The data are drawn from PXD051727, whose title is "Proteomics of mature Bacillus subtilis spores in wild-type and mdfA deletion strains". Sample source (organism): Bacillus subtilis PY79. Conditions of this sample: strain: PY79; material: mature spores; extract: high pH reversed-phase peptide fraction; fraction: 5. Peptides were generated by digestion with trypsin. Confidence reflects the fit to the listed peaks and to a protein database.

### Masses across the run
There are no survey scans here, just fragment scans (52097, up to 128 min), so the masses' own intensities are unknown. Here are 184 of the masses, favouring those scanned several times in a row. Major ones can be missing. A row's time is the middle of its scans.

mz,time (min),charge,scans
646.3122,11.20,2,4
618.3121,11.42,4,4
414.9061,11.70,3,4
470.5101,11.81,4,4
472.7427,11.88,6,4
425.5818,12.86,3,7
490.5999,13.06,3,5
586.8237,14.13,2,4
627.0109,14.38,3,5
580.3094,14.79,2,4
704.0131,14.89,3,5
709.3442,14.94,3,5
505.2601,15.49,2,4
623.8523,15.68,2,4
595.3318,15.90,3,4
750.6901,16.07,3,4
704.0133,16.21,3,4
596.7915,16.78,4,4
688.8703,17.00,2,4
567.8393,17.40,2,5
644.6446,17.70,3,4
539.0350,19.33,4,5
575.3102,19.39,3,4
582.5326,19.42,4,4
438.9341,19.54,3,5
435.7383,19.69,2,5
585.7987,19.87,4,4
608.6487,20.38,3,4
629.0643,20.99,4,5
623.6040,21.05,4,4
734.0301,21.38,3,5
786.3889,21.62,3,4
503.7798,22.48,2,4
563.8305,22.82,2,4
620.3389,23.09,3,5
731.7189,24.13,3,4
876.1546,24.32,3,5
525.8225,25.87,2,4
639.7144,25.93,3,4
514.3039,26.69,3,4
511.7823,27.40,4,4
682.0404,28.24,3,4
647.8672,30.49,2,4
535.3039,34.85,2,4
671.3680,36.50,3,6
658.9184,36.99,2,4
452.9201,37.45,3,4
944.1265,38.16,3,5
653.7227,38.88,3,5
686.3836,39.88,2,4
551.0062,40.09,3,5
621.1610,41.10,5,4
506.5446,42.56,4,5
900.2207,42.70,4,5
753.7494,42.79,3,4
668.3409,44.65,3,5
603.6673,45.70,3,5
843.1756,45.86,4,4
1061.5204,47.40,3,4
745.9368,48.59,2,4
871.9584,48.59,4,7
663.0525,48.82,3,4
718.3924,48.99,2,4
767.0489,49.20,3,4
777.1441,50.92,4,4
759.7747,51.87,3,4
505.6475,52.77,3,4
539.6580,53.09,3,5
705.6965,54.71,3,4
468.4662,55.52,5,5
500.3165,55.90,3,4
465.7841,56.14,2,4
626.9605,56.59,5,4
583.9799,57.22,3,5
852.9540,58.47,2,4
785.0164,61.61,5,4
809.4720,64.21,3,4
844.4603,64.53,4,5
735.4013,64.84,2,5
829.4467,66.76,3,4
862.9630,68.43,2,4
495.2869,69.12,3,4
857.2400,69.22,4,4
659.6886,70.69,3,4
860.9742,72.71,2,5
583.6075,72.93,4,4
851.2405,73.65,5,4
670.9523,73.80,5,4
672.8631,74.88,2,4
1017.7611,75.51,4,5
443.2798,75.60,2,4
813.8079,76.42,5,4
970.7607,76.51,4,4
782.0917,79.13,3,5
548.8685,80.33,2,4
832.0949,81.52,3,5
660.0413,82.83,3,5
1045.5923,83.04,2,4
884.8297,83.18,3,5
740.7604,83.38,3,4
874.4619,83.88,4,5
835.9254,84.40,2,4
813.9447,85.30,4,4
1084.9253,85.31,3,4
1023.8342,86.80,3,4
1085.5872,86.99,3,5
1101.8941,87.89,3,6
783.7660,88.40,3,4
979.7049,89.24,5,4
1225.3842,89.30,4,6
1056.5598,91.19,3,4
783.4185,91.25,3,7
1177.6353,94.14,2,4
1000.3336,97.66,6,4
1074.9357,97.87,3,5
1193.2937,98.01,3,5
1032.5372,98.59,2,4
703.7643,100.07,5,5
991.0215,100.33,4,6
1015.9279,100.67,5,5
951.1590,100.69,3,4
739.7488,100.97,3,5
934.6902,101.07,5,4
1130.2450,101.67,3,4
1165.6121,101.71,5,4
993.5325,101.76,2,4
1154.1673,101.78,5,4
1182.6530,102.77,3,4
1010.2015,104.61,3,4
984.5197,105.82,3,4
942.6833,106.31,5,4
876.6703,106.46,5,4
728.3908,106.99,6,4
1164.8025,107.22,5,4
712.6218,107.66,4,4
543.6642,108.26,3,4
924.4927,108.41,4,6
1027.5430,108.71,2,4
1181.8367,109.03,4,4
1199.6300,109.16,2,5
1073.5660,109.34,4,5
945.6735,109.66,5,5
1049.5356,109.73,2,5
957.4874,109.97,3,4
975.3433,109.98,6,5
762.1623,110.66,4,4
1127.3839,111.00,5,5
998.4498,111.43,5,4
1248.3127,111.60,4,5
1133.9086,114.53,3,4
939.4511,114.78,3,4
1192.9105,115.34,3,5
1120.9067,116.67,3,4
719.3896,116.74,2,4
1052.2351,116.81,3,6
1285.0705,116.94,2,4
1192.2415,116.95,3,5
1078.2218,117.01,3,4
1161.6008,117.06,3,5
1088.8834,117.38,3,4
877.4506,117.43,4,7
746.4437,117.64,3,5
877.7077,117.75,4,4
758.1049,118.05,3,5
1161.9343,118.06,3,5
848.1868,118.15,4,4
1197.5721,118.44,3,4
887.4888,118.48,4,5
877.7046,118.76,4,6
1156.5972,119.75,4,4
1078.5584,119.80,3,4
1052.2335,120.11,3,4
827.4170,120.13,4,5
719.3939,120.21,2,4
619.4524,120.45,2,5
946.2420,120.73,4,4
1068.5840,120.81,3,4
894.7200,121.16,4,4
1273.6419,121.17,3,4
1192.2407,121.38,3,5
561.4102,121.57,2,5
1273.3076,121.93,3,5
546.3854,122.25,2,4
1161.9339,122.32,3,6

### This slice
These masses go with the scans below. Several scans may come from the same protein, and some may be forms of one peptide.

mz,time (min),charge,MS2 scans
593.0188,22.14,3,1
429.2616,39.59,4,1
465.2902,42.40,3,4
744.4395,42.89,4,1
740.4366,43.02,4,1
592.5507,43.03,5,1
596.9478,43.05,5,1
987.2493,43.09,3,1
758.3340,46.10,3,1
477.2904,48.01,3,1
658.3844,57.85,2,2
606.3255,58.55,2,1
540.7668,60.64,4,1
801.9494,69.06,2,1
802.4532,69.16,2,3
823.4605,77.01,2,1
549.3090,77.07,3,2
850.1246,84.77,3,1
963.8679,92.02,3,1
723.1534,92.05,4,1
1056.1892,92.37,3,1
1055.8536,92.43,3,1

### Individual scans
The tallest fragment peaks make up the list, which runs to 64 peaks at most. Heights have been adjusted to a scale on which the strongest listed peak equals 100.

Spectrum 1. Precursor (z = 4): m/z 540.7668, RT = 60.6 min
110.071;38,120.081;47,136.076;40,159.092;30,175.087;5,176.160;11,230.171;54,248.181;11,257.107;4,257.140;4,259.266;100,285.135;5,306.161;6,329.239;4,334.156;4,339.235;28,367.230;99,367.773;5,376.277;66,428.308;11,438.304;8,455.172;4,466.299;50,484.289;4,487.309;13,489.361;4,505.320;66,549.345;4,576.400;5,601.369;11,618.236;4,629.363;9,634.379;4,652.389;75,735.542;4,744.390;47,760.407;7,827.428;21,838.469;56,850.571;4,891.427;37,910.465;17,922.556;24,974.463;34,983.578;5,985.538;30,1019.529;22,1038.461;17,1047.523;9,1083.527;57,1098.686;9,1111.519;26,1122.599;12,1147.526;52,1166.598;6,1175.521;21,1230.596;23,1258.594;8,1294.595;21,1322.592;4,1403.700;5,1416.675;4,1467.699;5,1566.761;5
Proposed sequence: (tmt)-HVYDM(ox)M(ox)HFWFEK(tmt)
Est. probability: 99%
Source protein: Trehalose-6-phosphate hydrolase (treA, P39795)
Annotation: 110.071 H immonium | 120.081 F immonium | 136.076 Y immonium | 159.092 W immonium | 230.171 intact tag | 257.140 int. HF-CO | 285.135 int. HF | 306.161 int. FW-CO | 334.156 int. FW | 339.235 a1 | 367.230 b1 | 376.277 y1 | 438.304 a2 | 466.299 b2 | 487.309 y2-H2O | 505.320 y2 | 601.369 a3 | 629.363 b3 | 634.379 y3-H2O | 652.389 y3 | 744.390 b4 | 827.428 b5-CH4SO | 838.469 y4 | 891.427 b5 | 974.463 b6-CH4SO | 985.538 y5 | 1038.461 b6 | 1111.519 b7-CH4SO | 1122.599 y6 | 1147.526 a7 | 1175.521 b7 | 1258.594 b8-CH4SO | 1294.595 a8 | 1322.592 b8 | 1416.675 y8 | 1467.699 y9-CH4SO

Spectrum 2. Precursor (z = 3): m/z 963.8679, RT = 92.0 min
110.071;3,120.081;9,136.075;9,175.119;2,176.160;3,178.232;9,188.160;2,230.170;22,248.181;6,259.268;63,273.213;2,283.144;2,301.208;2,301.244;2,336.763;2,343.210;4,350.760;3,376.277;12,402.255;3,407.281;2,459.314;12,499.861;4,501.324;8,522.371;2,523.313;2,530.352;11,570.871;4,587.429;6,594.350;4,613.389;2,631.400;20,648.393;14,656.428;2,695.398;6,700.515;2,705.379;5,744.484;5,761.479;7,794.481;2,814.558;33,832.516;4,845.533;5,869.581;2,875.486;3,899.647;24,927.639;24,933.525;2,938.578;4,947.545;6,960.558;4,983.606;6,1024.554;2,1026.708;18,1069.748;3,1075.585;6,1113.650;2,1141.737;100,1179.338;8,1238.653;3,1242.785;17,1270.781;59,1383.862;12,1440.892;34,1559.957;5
Proposed sequence: (tmt)-K(tmt)LNLVDELGFYDDTITAM(ox)K(tmt)
Est. probability: 99%
Source protein: Putative signal peptide peptidase SppA (sppA, O34525)
Annotation: 120.081 F immonium | 136.075 Y immonium | 230.170 intact tag | 350.760 b2²⁺ | 376.277 y1 | 459.314 y2-CH4SO | 523.313 y2 | 530.352 y3-CH4SO | 587.429 b1 | 594.350 y3 | 631.400 y4-CH4SO | 695.398 y4 | 700.515 b2 | 744.484 y5-CH4SO | 794.481 b10²⁺ | 814.558 b3 | 845.533 y6-CH4SO | 899.647 a4 | 927.639 b4 | 933.525 b12²⁺ | 960.558 y7-CH4SO | 1024.554 y7 | 1026.708 b5 | 1075.585 y8-CH4SO | 1141.737 b6 | 1238.653 y9-CH4SO | 1242.785 a7 | 1270.781 b7 | 1383.862 b8 | 1440.892 b9
Another precursor seems to contribute: (tmt)-ATVFIADM(ox)EQFAEVNEVYGQYFDTHK(tmt)PAR [z=4] - 175.119 y1 | 343.210 y3 | 402.255 b2 | 501.324 b3 | 648.393 b4 | 761.479 b5 | 832.516 b6 | 938.578 y6 | 947.545 b7

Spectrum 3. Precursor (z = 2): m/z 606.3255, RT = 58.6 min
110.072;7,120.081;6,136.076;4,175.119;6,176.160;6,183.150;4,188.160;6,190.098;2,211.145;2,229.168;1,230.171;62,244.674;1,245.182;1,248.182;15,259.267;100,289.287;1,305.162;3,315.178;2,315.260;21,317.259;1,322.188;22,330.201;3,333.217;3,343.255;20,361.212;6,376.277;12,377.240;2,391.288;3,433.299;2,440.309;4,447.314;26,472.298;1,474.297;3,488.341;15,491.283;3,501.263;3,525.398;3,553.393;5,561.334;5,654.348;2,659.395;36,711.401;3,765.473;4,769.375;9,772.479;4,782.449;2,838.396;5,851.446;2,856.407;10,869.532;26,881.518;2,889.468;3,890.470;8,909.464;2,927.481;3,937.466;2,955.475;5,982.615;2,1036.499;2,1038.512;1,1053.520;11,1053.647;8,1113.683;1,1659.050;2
Proposed sequence: (tmt)-MISVNDFR with an M+1 precursor
Est. probability: 65%
Also possible: none of these 35%
Source protein: Elongation factor P (efp, P49778), if the peptide is right
Annotation: 120.081 F immonium | 175.119 y1 | 230.171 intact tag | 305.162 y2-NH3 | 322.188 y2 | 333.217 a1 | 361.212 b1 | 474.297 b2 | 561.334 b3 | 889.468 b6 | 890.470 b6 iso1

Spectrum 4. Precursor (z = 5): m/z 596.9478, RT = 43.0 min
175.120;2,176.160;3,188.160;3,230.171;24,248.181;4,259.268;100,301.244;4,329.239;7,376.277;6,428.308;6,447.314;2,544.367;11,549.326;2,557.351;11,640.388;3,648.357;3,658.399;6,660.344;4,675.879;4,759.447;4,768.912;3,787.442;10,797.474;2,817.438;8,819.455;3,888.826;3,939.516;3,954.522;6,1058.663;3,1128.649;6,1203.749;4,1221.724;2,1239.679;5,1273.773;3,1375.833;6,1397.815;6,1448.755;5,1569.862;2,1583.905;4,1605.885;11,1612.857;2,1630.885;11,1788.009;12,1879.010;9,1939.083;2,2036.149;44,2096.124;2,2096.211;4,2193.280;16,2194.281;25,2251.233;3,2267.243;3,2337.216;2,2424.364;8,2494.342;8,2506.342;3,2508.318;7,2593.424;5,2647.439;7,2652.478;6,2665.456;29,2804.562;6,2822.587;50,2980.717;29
Proposed sequence: (tmt)-VVETEPGIK(tmt)GDTASGGTK(tmt)PAK(tmt) with a sodium ion in place of a proton (+21.982 Da) (unlocalised)
Est. probability: 90%
Source protein: Elongation factor P (efp, P49778)
Annotation: 230.171 intact tag | 301.244 a1 | 329.239 b1 | 376.277 y1 | 428.308 b2 | 447.314 y2 | 544.367 y3 | 557.351 b3 | 640.388 b4-H2O | 658.399 b4 | 759.447 a5 | 787.442 b5 | 819.455 int. PGIK(tmt)GD(na) | 1203.749 y8 | 1375.833 y10 | 1569.862 y12 | 1605.885 b11 | 2194.281 y16 | 2424.364 y18 | 2652.478 y20 | 2980.717 parent

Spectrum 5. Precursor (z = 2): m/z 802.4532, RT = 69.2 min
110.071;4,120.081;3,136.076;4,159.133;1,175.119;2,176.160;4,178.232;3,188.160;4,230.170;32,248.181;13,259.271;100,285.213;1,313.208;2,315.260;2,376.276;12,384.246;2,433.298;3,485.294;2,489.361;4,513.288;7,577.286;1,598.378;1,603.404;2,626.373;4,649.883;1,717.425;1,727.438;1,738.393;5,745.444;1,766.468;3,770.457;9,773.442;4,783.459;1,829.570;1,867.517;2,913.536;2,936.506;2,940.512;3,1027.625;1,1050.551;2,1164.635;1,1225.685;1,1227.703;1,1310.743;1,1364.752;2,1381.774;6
Proposed sequence: (tmt)-M(ox)AEIFYNLK(tmt) with an M+1 precursor
Est. probability: 90%
Source protein: Response regulator aspartate phosphatase A (rapA, Q00828)
Annotation: 120.081 F immonium | 136.076 Y immonium | 230.170 intact tag | 376.276 y1 | 384.246 b2-CH4SO | 489.361 y2 | 513.288 b3-CH4SO | 577.286 b3 | 603.404 y3 | 626.373 b4-CH4SO | 766.468 y4 | 773.442 b5-CH4SO | 913.536 y5 | 936.506 b6-CH4SO | 1050.551 b7-CH4SO

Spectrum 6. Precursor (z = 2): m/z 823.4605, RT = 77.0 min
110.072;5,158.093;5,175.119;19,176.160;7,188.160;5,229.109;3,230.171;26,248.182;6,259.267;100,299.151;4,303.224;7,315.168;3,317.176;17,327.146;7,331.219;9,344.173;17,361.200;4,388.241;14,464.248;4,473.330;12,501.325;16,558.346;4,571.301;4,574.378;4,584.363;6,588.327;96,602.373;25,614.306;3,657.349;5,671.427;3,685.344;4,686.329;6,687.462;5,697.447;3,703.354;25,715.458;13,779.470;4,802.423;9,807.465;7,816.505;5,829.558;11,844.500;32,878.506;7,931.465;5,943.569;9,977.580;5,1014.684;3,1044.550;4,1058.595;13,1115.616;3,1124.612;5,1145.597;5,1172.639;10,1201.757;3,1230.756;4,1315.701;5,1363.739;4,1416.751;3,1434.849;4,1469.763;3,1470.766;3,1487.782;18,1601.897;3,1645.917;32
Proposed sequence: (tmt)-TGLTIEVDGGIWR
Est. probability: 99%
Source protein: Elongation factor P (efp, P49778)
Annotation: 158.093 y1-NH3 | 175.119 y1 | 230.171 intact tag | 303.224 a1 | 331.219 b1 | 344.173 y2-NH3 | 361.200 y2 | 388.241 b2 | 473.330 a3 | 501.325 b3 | 571.301 y5-NH3 | 574.378 a4 | 584.363 b4-H2O | 588.327 y5 | 602.373 b4 | 685.344 y6-H2O | 686.329 y6-NH3 | 687.462 a5 | 697.447 b5-H2O | 703.354 y6 | 715.458 b5 | 802.423 y7 | 816.505 a6 | 844.500 b6 | 931.465 y8 | 943.569 b7 | 1044.550 y9 | 1058.595 b8 | 1115.616 b9 | 1145.597 y10 | 1172.639 b10 | 1315.701 y12 | 1645.917 parent

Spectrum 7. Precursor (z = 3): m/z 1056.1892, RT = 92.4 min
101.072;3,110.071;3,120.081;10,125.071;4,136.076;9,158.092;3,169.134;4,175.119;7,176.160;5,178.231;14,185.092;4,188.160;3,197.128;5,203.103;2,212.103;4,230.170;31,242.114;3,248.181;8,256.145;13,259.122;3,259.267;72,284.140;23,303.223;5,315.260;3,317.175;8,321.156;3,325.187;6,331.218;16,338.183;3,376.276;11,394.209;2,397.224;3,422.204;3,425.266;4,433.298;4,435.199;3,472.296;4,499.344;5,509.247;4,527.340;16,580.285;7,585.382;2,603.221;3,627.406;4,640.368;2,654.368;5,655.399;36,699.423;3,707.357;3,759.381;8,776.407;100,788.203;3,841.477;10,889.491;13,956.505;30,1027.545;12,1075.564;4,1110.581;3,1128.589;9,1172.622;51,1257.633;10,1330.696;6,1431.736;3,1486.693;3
Proposed sequence: (tmt)-TPVQWDATEN(deam)GGFTTGTPWIPVAGNYR with an M+1 precursor
Est. probability: 90%
Source protein: Trehalose-6-phosphate hydrolase (treA, P39795)
Annotation: 101.072 Q immonium | 120.081 F immonium | 136.076 Y immonium | 158.092 y1-NH3 | 169.134 int. PV-CO | 175.119 y1 | 185.092 int. TT-H2O | 197.128 int. PV | 203.103 int. TT | 230.170 intact tag | 256.145 int. PW-CO | 284.140 int. PW | 303.223 a1 | 321.156 y2-NH3 | 325.187 int. PVQ | 331.218 b1 | 338.183 y2 | 397.224 int. PWI | 435.199 y3-NH3 | 499.344 a3 | 509.247 y4 | 527.340 b3 | 580.285 y5 | 627.406 a4 | 655.399 b4 | 759.381 y7-NH3 | 776.407 y7 | 841.477 b5 | 889.491 y8 | 956.505 b6 | 1027.545 b7 | 1075.564 y9 | 1110.581 b8-H2O | 1128.589 b8 | 1172.622 y10 | 1257.633 b9 | 1330.696 y12 | 1431.736 y13 | 1486.693 b12

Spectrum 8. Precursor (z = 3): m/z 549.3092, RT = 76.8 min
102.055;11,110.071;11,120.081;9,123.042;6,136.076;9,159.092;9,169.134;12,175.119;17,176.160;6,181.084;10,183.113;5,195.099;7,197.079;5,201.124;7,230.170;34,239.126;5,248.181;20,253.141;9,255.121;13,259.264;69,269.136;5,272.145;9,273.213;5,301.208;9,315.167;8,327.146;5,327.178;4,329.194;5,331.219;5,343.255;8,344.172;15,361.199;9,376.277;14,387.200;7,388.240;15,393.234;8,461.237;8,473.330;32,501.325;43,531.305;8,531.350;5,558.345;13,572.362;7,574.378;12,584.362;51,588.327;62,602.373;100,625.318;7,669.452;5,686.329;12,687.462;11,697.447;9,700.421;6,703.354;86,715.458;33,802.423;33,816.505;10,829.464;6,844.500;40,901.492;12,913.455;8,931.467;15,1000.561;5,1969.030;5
The same neutral mass as scan 6, at another charge and at about the same time. Shared peaks include scan 6's b5, b6, y1, y2, y5, y6, y7 and y8.
Proposed sequence: (tmt)-TGLTIEVDGGIWR
Est. probability: 99%
Source protein: Elongation factor P (efp, P49778)
Annotation: 102.055 E immonium | 159.092 W immonium | 175.119 y1 | 230.170 intact tag | 331.219 b1 | 344.172 y2-NH3 | 361.199 y2 | 388.240 b2 | 473.330 a3 | 501.325 b3 | 531.305 y4 | 574.378 a4 | 584.362 b4-H2O | 588.327 y5 | 602.373 b4 | 686.329 y6-NH3 | 687.462 a5 | 697.447 b5-H2O | 703.354 y6 | 715.458 b5 | 802.423 y7 | 816.505 a6 | 844.500 b6 | 913.455 y8-H2O | 931.467 y8

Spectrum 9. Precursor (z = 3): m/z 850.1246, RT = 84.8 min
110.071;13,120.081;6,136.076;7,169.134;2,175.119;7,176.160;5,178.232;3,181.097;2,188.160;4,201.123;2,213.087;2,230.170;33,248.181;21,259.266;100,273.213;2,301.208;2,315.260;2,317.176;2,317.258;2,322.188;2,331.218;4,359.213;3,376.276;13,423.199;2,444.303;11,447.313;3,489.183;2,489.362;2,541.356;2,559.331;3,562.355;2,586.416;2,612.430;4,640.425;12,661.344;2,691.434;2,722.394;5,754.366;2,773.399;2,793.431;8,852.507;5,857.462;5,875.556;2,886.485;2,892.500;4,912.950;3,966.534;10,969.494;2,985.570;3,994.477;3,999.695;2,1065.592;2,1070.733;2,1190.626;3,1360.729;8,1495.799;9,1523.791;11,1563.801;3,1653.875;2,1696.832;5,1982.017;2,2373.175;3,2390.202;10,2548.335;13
Proposed sequence: (tmt)-EAISSIDSPYRDFYIWK(tmt)
Est. probability: 90%
Source protein: Trehalose-6-phosphate hydrolase (treA, P39795)
Annotation: 120.081 F immonium | 136.076 Y immonium | 230.170 intact tag | 331.218 a1 | 359.213 b1 | 376.276 y1 | 562.355 y2 | 773.399 b12-H2O²⁺ | 985.570 y5 | 1563.801 b12 | 2548.335 parent

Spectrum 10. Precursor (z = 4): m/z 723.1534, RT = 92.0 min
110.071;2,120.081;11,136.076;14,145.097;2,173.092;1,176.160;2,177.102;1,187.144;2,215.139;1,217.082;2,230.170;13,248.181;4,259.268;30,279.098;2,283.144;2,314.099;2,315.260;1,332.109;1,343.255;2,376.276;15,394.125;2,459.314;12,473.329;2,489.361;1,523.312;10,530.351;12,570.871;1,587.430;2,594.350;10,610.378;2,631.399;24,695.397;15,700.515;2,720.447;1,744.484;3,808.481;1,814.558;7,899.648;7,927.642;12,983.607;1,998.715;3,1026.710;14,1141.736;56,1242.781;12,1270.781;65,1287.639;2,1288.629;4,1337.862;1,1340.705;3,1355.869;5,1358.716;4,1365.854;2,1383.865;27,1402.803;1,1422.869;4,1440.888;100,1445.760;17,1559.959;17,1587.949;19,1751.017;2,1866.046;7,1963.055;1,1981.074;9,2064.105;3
Same neutral mass as scan 2, at another charge and at about the same time. The peaks in common include scan 2's b6, b7, b8, b9, y1, y2, y3 and y4.
Proposed sequence: (tmt)-K(tmt)LNLVDELGFYDDTITAM(ox)K(tmt)
Est. probability: 99%
Source protein: Putative signal peptide peptidase SppA (sppA, O34525)
Annotation: 120.081 F immonium | 136.076 Y immonium | 145.097 int. TA-CO | 173.092 int. TA | 187.144 int. TI-CO | 215.139 int. TI | 217.082 int. DT | 230.170 intact tag | 279.098 int. YD | 314.099 int. DDT-H2O | 332.109 int. DDT | 376.276 y1 | 394.125 int. YDD | 459.314 y2-CH4SO | 523.312 y2 | 530.351 y3-CH4SO | 587.430 b1 | 594.350 y3 | 631.399 y4-CH4SO | 695.397 y4 | 700.515 b2 | 744.484 y5-CH4SO | 808.481 y5 | 814.558 b3 | 899.648 a4 | 927.642 b4 | 998.715 a5 | 1026.710 b5 | 1141.736 b6 | 1242.781 a7 | 1270.781 b7 | 1355.869 a8 | 1365.854 b8-H2O | 1383.865 b8 | 1422.869 b9-H2O | 1440.888 b9 | 1559.959 a10 | 1587.949 b10 | 1751.017 b11 | 1866.046 b12 | 1963.055 b13-H2O | 1981.074 b13 | 2064.105 b14-H2O

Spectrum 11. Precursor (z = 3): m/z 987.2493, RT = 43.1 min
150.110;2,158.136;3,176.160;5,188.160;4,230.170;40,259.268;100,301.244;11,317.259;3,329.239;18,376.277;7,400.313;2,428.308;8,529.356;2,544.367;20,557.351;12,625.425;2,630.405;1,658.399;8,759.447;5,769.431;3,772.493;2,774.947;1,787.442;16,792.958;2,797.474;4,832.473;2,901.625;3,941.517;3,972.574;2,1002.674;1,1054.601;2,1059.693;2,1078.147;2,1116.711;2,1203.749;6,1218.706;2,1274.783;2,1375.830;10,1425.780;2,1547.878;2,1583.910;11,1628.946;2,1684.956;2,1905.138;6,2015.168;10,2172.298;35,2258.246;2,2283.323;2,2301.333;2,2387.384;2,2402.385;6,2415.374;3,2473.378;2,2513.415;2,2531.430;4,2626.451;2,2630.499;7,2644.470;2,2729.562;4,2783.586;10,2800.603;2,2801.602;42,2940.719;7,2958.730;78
Proposed sequence: (tmt)-VVETEPGIK(tmt)GDTASGGTK(tmt)PAK(tmt) with an M+1 precursor
Est. probability: 99%
Source protein: Elongation factor P (efp, P49778)
Annotation: 230.170 intact tag | 301.244 a1 | 329.239 b1 | 376.277 y1 | 400.313 a2 | 428.308 b2 | 529.356 a3 | 544.367 y3 | 557.351 b3 | 625.425 int. PGIK(tmt) | 630.405 a4 | 658.399 b4 | 759.447 a5 | 769.431 b5-H2O | 787.442 b5 | 797.474 int. PGIK(tmt)GD | 901.625 y4 | 941.517 b7 | 1002.674 y5 | 1054.601 b8 | 1059.693 y6 | 1078.147 y16-NH3²⁺ | 1116.711 y7 | 1203.749 y8 | 1274.783 y9 | 1375.830 y10 | 1547.878 y12 | 1583.910 b11 | 1684.956 b12 | 1905.138 y13 | 2172.298 y16 | 2283.323 y17-H2O | 2301.333 y17 | 2387.384 a18 | 2402.385 y18 | 2415.374 b18 | 2513.415 y19-H2O | 2531.430 y19 | 2630.499 y20 | 2958.730 parent

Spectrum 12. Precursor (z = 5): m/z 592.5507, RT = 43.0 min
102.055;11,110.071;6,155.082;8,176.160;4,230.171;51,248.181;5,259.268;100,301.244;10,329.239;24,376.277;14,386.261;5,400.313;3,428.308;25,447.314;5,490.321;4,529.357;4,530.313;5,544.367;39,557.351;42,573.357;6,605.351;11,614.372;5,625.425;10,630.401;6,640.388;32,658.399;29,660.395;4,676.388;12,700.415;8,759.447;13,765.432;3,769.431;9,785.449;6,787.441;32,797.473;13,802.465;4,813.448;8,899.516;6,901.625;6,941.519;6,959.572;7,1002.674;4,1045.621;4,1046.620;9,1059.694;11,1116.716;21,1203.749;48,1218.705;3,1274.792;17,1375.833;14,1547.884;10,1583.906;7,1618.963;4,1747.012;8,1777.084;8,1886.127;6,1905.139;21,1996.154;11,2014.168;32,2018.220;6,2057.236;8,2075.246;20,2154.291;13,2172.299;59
Compared with scan 4, this peptide measures about 21.99 Da lighter. Recurring here: scan 4's b3, b4, b5, y1, y2, y3, y8 and y10. Shifted by that mass: scan 4's b11 to 1583.906, y12 to 1547.884, y16 to 2172.299.
Proposed sequence: (tmt)-VVETEPGIK(tmt)GDTASGGTK(tmt)PAK(tmt)
Est. probability: 99%
Source protein: Elongation factor P (efp, P49778)
Annotation: 102.055 E immonium | 155.082 int. PG | 230.171 intact tag | 301.244 a1 | 329.239 b1 | 376.277 y1 | 400.313 a2 | 428.308 b2 | 447.314 y2 | 529.357 a3 | 530.313 int. K(tmt)GD | 544.367 y3 | 557.351 b3 | 573.357 int. GGTK(tmt) | 625.425 int. PGIK(tmt) | 630.401 a4 | 640.388 b4-H2O | 658.399 b4 | 759.447 a5 | 769.431 b5-H2O | 787.441 b5 | 797.473 int. PGIK(tmt)GD | 901.625 y4 | 941.519 b7 | 1002.674 y5 | 1059.694 y6 | 1116.716 y7 | 1203.749 y8 | 1274.792 y9 | 1375.833 y10 | 1547.884 y12 | 1583.906 b11 | 1905.139 y13 | 2018.220 y14 | 2057.236 y15-H2O | 2075.246 y15 | 2154.291 y16-H2O | 2172.299 y16

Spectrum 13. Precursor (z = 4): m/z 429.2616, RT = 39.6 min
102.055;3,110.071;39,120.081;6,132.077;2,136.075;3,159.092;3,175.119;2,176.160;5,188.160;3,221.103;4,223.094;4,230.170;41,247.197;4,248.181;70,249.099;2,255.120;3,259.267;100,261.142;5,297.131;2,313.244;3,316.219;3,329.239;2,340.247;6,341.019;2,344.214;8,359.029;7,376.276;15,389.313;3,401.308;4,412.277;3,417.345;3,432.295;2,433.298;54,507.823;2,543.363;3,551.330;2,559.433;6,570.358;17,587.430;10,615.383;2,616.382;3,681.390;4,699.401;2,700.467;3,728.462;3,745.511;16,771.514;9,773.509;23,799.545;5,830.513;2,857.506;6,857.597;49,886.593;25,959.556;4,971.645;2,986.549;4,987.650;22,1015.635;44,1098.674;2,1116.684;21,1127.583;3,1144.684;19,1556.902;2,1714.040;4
Proposed sequence: (tmt)-K(tmt)WLEEHGK(tmt)
Est. probability: 99%
Source protein: Uncharacterized protein YusI (yusI, O32175)
Annotation: 102.055 E immonium | 110.071 H immonium | 159.092 W immonium | 230.170 intact tag | 376.276 y1 | 433.298 y2 | 559.433 a1 | 570.358 y3 | 587.430 b1 | 681.390 y4-H2O | 699.401 y4 | 745.511 a2 | 773.509 b2 | 886.593 b3 | 1015.635 b4 | 1116.684 a5 | 1144.684 b5 | 1714.040 parent

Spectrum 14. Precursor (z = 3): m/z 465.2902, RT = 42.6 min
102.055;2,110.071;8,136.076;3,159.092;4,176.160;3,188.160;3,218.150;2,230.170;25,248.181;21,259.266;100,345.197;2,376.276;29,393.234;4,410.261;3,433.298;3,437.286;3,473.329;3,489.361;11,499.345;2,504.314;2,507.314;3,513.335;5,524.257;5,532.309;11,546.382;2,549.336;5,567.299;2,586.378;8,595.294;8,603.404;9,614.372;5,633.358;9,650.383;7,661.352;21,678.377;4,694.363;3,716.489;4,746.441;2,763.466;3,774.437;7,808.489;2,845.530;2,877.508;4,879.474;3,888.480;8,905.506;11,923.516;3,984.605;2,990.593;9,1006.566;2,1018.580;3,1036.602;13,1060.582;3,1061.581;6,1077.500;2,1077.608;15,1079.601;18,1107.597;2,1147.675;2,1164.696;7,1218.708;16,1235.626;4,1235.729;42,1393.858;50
Proposed sequence: (tmt)-YRELNLK(tmt)
Est. probability: 99%
Source protein: Uncharacterized protein YusI (yusI, O32175)
Annotation: 102.055 E immonium | 136.076 Y immonium | 230.170 intact tag | 376.276 y1 | 393.234 b1 | 489.361 y2 | 532.309 b2-NH3 | 549.336 b2 | 586.378 y3-NH3 | 603.404 y3 | 650.383 a3 | 661.352 b3-NH3 | 678.377 b3 | 716.489 y4 | 774.437 b4-NH3 | 845.530 y5 | 877.508 a5 | 888.480 b5-NH3 | 905.506 b5 | 984.605 y6-NH3 | 1393.858 parent

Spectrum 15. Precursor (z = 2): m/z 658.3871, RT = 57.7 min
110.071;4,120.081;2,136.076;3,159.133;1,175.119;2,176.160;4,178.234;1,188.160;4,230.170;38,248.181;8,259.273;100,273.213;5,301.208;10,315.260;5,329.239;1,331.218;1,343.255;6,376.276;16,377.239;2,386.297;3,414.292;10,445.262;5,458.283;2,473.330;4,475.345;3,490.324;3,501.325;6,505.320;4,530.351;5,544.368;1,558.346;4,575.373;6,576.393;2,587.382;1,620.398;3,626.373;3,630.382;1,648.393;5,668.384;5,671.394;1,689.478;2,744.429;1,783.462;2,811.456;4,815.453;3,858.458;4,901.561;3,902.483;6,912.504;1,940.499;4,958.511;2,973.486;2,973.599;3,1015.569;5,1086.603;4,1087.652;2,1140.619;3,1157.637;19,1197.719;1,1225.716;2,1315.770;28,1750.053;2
Proposed sequence: (tmt)-ALSFYEK(tmt)
Est. probability: 80%
Also possible: (tmt)-AISFYEK(tmt) 15%
The sequence fits with Ile and with Leu.
Source protein: Response regulator aspartate phosphatase A (rapA, Q00828)
Annotation for the first candidate: 120.081 F immonium | 136.076 Y immonium | 230.170 intact tag | 273.213 a1 | 301.208 b1 | 376.276 y1 | 386.297 a2 | 414.292 b2 | 473.330 a3 | 501.325 b3 | 505.320 y2 | 620.398 a4 | 630.382 b4-H2O | 648.393 b4 | 668.384 y3 | 783.462 a5 | 811.456 b5 | 815.453 y4 | 902.483 y5 | 912.504 a6 | 940.499 b6 | 1015.569 y6 | 1315.770 parent

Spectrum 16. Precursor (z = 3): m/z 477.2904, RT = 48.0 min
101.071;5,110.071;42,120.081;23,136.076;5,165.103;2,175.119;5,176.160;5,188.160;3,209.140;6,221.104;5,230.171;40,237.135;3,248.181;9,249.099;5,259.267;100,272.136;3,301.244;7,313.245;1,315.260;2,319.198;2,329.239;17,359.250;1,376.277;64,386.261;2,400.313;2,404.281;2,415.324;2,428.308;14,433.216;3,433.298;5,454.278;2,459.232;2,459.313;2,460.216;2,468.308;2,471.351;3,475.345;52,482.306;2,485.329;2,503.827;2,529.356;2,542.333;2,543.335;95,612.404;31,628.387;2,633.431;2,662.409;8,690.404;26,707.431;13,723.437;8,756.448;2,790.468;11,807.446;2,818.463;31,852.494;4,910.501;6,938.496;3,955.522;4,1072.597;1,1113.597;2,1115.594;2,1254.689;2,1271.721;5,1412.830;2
Proposed sequence: (tmt)-VVDFQHVK(tmt)
Est. probability: 99%
Source protein: Elongation factor P (efp, P49778)
Annotation: 101.071 Q immonium | 110.071 H immonium | 120.081 F immonium | 209.140 int. HV-CO | 230.171 intact tag | 237.135 int. HV | 301.244 a1 | 329.239 b1 | 359.250 y1-NH3 | 376.277 y1 | 400.313 a2 | 428.308 b2 | 475.345 y2 | 543.335 b3 | 612.404 y3 | 662.409 a4 | 690.404 b4 | 723.437 y4-NH3 | 790.468 a5 | 818.463 b5 | 938.496 b6-NH3 | 955.522 b6

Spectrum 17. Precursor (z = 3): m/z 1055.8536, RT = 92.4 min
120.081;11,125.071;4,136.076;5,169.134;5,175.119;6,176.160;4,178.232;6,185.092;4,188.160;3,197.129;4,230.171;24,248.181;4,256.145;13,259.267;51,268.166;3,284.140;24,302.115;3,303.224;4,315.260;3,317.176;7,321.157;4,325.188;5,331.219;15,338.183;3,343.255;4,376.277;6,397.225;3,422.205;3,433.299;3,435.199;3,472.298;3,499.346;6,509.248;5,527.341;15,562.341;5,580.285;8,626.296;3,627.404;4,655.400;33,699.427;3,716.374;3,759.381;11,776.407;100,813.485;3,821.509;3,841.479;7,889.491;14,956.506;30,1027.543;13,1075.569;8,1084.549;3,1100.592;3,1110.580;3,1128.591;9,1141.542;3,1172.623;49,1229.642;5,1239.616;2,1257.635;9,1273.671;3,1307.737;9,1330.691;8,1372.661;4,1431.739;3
Proposed sequence: (tmt)-TPVQWDATEN(deam)GGFTTGTPWIPVAGNYR
Est. probability: 90%
Source protein: Trehalose-6-phosphate hydrolase (treA, P39795)
Annotation: 120.081 F immonium | 136.076 Y immonium | 169.134 int. PV-CO | 175.119 y1 | 197.129 int. PV | 230.171 intact tag | 256.145 int. PW-CO | 268.166 int. PVA | 284.140 int. PW | 302.115 int. WD | 303.224 a1 | 321.157 y2-NH3 | 325.188 int. PVQ | 331.219 b1 | 338.183 y2 | 397.225 int. PWI | 435.199 y3-NH3 | 499.346 a3 | 509.248 y4 | 527.341 b3 | 580.285 y5 | 626.296 int. PVQWD | 627.404 a4 | 655.400 b4 | 716.374 y13²⁺ | 759.381 y7-NH3 | 776.407 y7 | 813.485 a5 | 841.479 b5 | 889.491 y8 | 956.506 b6 | 1027.543 b7 | 1075.569 y9 | 1100.592 a8 | 1110.580 b8-H2O | 1128.591 b8 | 1172.623 y10 | 1229.642 a9 | 1239.616 b9-H2O | 1257.635 b9 | 1273.671 y11 | 1330.691 y12 | 1372.661 b10 | 1431.739 y13

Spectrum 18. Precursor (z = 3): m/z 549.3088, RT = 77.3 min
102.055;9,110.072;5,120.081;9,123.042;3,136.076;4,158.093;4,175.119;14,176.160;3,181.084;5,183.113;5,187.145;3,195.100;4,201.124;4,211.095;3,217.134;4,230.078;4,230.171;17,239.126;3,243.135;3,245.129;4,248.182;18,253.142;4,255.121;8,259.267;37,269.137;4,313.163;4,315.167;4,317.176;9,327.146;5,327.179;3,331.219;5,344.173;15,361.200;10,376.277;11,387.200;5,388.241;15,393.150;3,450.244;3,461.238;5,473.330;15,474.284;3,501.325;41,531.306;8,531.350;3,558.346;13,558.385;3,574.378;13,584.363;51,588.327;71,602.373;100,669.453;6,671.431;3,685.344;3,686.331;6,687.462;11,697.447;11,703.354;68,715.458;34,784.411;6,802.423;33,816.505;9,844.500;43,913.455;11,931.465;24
The same precursor as scan 8. The peaks in common include that scan's b6, y1, y2, y4, y5, y6, y7 and y8.
Proposed sequence: (tmt)-TGLTIEVDGGIWR
Est. probability: 99%
Source protein: Elongation factor P (efp, P49778)
Annotation: 102.055 E immonium | 158.093 y1-NH3 | 175.119 y1 | 230.078 int. DGG | 230.171 intact tag | 243.135 int. IE | 331.219 b1 | 344.173 y2-NH3 | 361.200 y2 | 388.241 b2 | 473.330 a3 | 474.284 y3 | 501.325 b3 | 531.306 y4 | 574.378 a4 | 584.363 b4-H2O | 588.327 y5 | 602.373 b4 | 685.344 y6-H2O | 686.331 y6-NH3 | 687.462 a5 | 697.447 b5-H2O | 703.354 y6 | 715.458 b5 | 784.411 y7-H2O | 802.423 y7 | 816.505 a6 | 844.500 b6 | 913.455 y8-H2O | 931.465 y8

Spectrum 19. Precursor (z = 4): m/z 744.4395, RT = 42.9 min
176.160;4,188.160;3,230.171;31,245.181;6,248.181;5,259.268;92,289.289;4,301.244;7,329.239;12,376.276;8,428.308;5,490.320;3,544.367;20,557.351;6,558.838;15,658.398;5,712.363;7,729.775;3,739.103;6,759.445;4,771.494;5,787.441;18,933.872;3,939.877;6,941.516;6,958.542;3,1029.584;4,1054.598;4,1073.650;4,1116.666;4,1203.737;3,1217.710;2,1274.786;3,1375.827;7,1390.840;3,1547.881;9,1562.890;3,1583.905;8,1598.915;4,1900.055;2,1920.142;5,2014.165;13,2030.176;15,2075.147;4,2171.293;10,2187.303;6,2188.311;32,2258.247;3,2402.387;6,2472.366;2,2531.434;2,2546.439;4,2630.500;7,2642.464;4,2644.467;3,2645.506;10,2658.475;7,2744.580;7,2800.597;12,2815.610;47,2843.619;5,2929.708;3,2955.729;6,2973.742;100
Proposed sequence: no reliable match

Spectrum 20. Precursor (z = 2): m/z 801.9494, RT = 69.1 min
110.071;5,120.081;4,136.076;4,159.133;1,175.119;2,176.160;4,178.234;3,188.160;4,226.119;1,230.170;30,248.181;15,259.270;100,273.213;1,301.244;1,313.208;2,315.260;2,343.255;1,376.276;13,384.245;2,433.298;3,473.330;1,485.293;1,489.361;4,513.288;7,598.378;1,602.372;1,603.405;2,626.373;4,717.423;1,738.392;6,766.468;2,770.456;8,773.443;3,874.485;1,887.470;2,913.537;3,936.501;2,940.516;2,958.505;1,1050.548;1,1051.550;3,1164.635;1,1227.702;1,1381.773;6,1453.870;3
Proposed sequence: (tmt)-M(ox)AEIFYNLK(tmt)
Est. probability: 90%
Source protein: Response regulator aspartate phosphatase A (rapA, Q00828)
Annotation: 120.081 F immonium | 136.076 Y immonium | 230.170 intact tag | 376.276 y1 | 384.245 b2-CH4SO | 489.361 y2 | 513.288 b3-CH4SO | 603.405 y3 | 626.373 b4-CH4SO | 766.468 y4 | 773.443 b5-CH4SO | 913.537 y5 | 936.501 b6-CH4SO | 1050.548 b7-CH4SO

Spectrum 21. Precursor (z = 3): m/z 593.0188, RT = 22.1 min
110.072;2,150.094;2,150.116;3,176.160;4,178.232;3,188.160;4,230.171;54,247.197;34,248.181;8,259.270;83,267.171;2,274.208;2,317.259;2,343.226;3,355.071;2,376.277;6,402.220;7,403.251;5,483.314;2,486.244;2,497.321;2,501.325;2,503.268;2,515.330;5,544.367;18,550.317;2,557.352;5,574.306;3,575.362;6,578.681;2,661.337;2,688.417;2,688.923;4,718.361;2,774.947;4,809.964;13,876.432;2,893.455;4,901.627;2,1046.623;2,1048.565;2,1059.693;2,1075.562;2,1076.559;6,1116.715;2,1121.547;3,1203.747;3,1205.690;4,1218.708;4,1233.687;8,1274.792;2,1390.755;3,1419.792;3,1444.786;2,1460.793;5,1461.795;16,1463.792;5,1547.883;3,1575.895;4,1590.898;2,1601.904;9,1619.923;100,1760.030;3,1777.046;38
Compared with scan 12, the neutral mass is about 1181.68 Da lighter. Shared peaks include scan 12's y1, y3, y4, y6, y7, y8 and y9. Shifted by that mass: that scan's b11 to 402.220 (b2 here).
Proposed sequence: (tmt)-GDTASGGTK(tmt)PAK(tmt)
Est. probability: 90%
Source protein: Elongation factor P (efp, P49778)
Annotation: 230.171 intact tag | 376.277 y1 | 402.220 b2 | 503.268 b3 | 544.367 y3 | 574.306 b4 | 661.337 b5 | 688.417 y10²⁺ | 718.361 b6 | 876.432 b8 | 901.627 y4 | 1059.693 y6 | 1116.715 y7 | 1203.747 y8 | 1205.690 a9 | 1233.687 b9 | 1274.792 y9 | 1777.046 parent

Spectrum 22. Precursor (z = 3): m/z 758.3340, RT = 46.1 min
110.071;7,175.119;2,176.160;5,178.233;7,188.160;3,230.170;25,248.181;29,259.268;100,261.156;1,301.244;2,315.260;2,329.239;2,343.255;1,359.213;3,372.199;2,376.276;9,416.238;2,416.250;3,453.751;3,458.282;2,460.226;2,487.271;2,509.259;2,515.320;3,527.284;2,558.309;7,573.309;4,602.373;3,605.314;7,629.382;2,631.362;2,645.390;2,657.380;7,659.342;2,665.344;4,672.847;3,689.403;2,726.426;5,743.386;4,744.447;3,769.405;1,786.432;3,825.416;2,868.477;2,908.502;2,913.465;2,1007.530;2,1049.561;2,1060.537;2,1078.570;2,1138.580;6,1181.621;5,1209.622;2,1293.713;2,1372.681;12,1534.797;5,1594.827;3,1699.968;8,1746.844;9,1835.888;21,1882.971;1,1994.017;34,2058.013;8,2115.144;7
Proposed sequence: no confident match

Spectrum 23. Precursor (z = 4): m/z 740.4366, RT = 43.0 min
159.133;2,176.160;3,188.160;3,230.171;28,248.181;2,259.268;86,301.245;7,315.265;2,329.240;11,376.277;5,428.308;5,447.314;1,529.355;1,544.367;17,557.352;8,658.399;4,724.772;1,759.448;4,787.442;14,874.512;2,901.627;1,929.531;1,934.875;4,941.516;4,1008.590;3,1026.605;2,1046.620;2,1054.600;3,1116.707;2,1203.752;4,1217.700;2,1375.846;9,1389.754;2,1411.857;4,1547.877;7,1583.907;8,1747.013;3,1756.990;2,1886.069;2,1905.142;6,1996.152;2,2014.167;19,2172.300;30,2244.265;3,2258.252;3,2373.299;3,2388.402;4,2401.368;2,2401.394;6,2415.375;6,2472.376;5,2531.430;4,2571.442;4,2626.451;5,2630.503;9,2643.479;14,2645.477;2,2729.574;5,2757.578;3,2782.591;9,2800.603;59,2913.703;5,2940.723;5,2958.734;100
The same neutral mass as scan 12, at another charge and at about the same time. Shared peaks include scan 12's y3, y4, y7, y8, y10, y12, y13 and y16.
Proposed sequence: (tmt)-VVETEPGIK(tmt)GDTASGGTK(tmt)PAK(tmt)
Est. probability: 99%
Source protein: Elongation factor P (efp, P49778)
Annotation: 230.171 intact tag | 301.245 a1 | 329.240 b1 | 376.277 y1 | 428.308 b2 | 447.314 y2 | 529.355 a3 | 544.367 y3 | 557.352 b3 | 658.399 b4 | 724.772 y16³⁺ | 759.448 a5 | 787.442 b5 | 901.627 y4 | 941.516 b7 | 1026.605 a8 | 1054.600 b8 | 1116.707 y7 | 1203.752 y8 | 1375.846 y10 | 1411.857 b9 | 1547.877 y12 | 1583.907 b11 | 1905.142 y13 | 2172.300 y16 | 2415.375 b18 | 2531.430 y19 | 2630.503 y20 | 2958.734 parent

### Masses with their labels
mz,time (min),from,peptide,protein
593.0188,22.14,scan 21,(tmt)-GDTASGGTK(tmt)PAK(tmt),efp
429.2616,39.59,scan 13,(tmt)-K(tmt)WLEEHGK(tmt),yusI
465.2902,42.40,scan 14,(tmt)-YRELNLK(tmt),yusI
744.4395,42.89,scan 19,not assigned,-
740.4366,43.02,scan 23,(tmt)-VVETEPGIK(tmt)GDTASGGTK(tmt)PAK(tmt),efp
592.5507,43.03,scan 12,(tmt)-VVETEPGIK(tmt)GDTASGGTK(tmt)PAK(tmt),efp
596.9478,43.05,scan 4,"(tmt)-VVETEPGIK(tmt)GDTASGGTK(tmt)PAK(tmt) and a sodium ion in place of a proton (+21.982 Da), position not fixed by the fragments",efp
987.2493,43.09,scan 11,(tmt)-VVETEPGIK(tmt)GDTASGGTK(tmt)PAK(tmt) with an M+1 precursor,efp
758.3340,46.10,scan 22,not assigned,-
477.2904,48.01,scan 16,(tmt)-VVDFQHVK(tmt),efp
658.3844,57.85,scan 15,(tmt)-ALSFYEK(tmt) (I or L uncertain),rapA
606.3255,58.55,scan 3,(tmt)-MISVNDFR with an M+1 precursor (uncertain),"efp, if the peptide is right"
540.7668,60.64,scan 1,(tmt)-HVYDM(ox)M(ox)HFWFEK(tmt),treA
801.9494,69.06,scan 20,(tmt)-M(ox)AEIFYNLK(tmt),rapA
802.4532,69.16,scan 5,(tmt)-M(ox)AEIFYNLK(tmt) with an M+1 precursor,rapA
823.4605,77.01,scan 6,(tmt)-TGLTIEVDGGIWR,efp
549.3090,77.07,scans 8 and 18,(tmt)-TGLTIEVDGGIWR,efp
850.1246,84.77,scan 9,(tmt)-EAISSIDSPYRDFYIWK(tmt),treA
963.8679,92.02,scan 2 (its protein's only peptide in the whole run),(tmt)-K(tmt)LNLVDELGFYDDTITAM(ox)K(tmt),sppA (rests on one peptide)
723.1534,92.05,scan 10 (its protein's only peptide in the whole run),(tmt)-K(tmt)LNLVDELGFYDDTITAM(ox)K(tmt),sppA (rests on one peptide)
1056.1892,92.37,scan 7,(tmt)-TPVQWDATEN(deam)GGFTTGTPWIPVAGNYR with an M+1 precursor,treA
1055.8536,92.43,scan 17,(tmt)-TPVQWDATEN(deam)GGFTTGTPWIPVAGNYR,treA

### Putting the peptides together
- Scans 1, 7, 9 and 17: 3 peptides of Trehalose-6-phosphate hydrolase (treA, P39795). These scans cover residues 116-132, 184-195 and 419-445 of its 561 residues.
- Scans 4, 6, 8, 11, 12, 16, 18, 21 and 23: 4 peptides of Elongation factor P (efp, P49778). These scans cover residues 9-29 and 133-153 of its 185 residues. Scan 3 may belong here too.
- Scans 5, 15 and 20: 2 peptides of Response regulator aspartate phosphatase A (rapA, Q00828). These scans cover residues 147-155 and 355-361 of its 378 residues.
- Scans 13 and 14: 2 peptides of Uncharacterized protein YusI (yusI, O32175). These scans cover residues 19-26 and 65-71 of its 118 residues.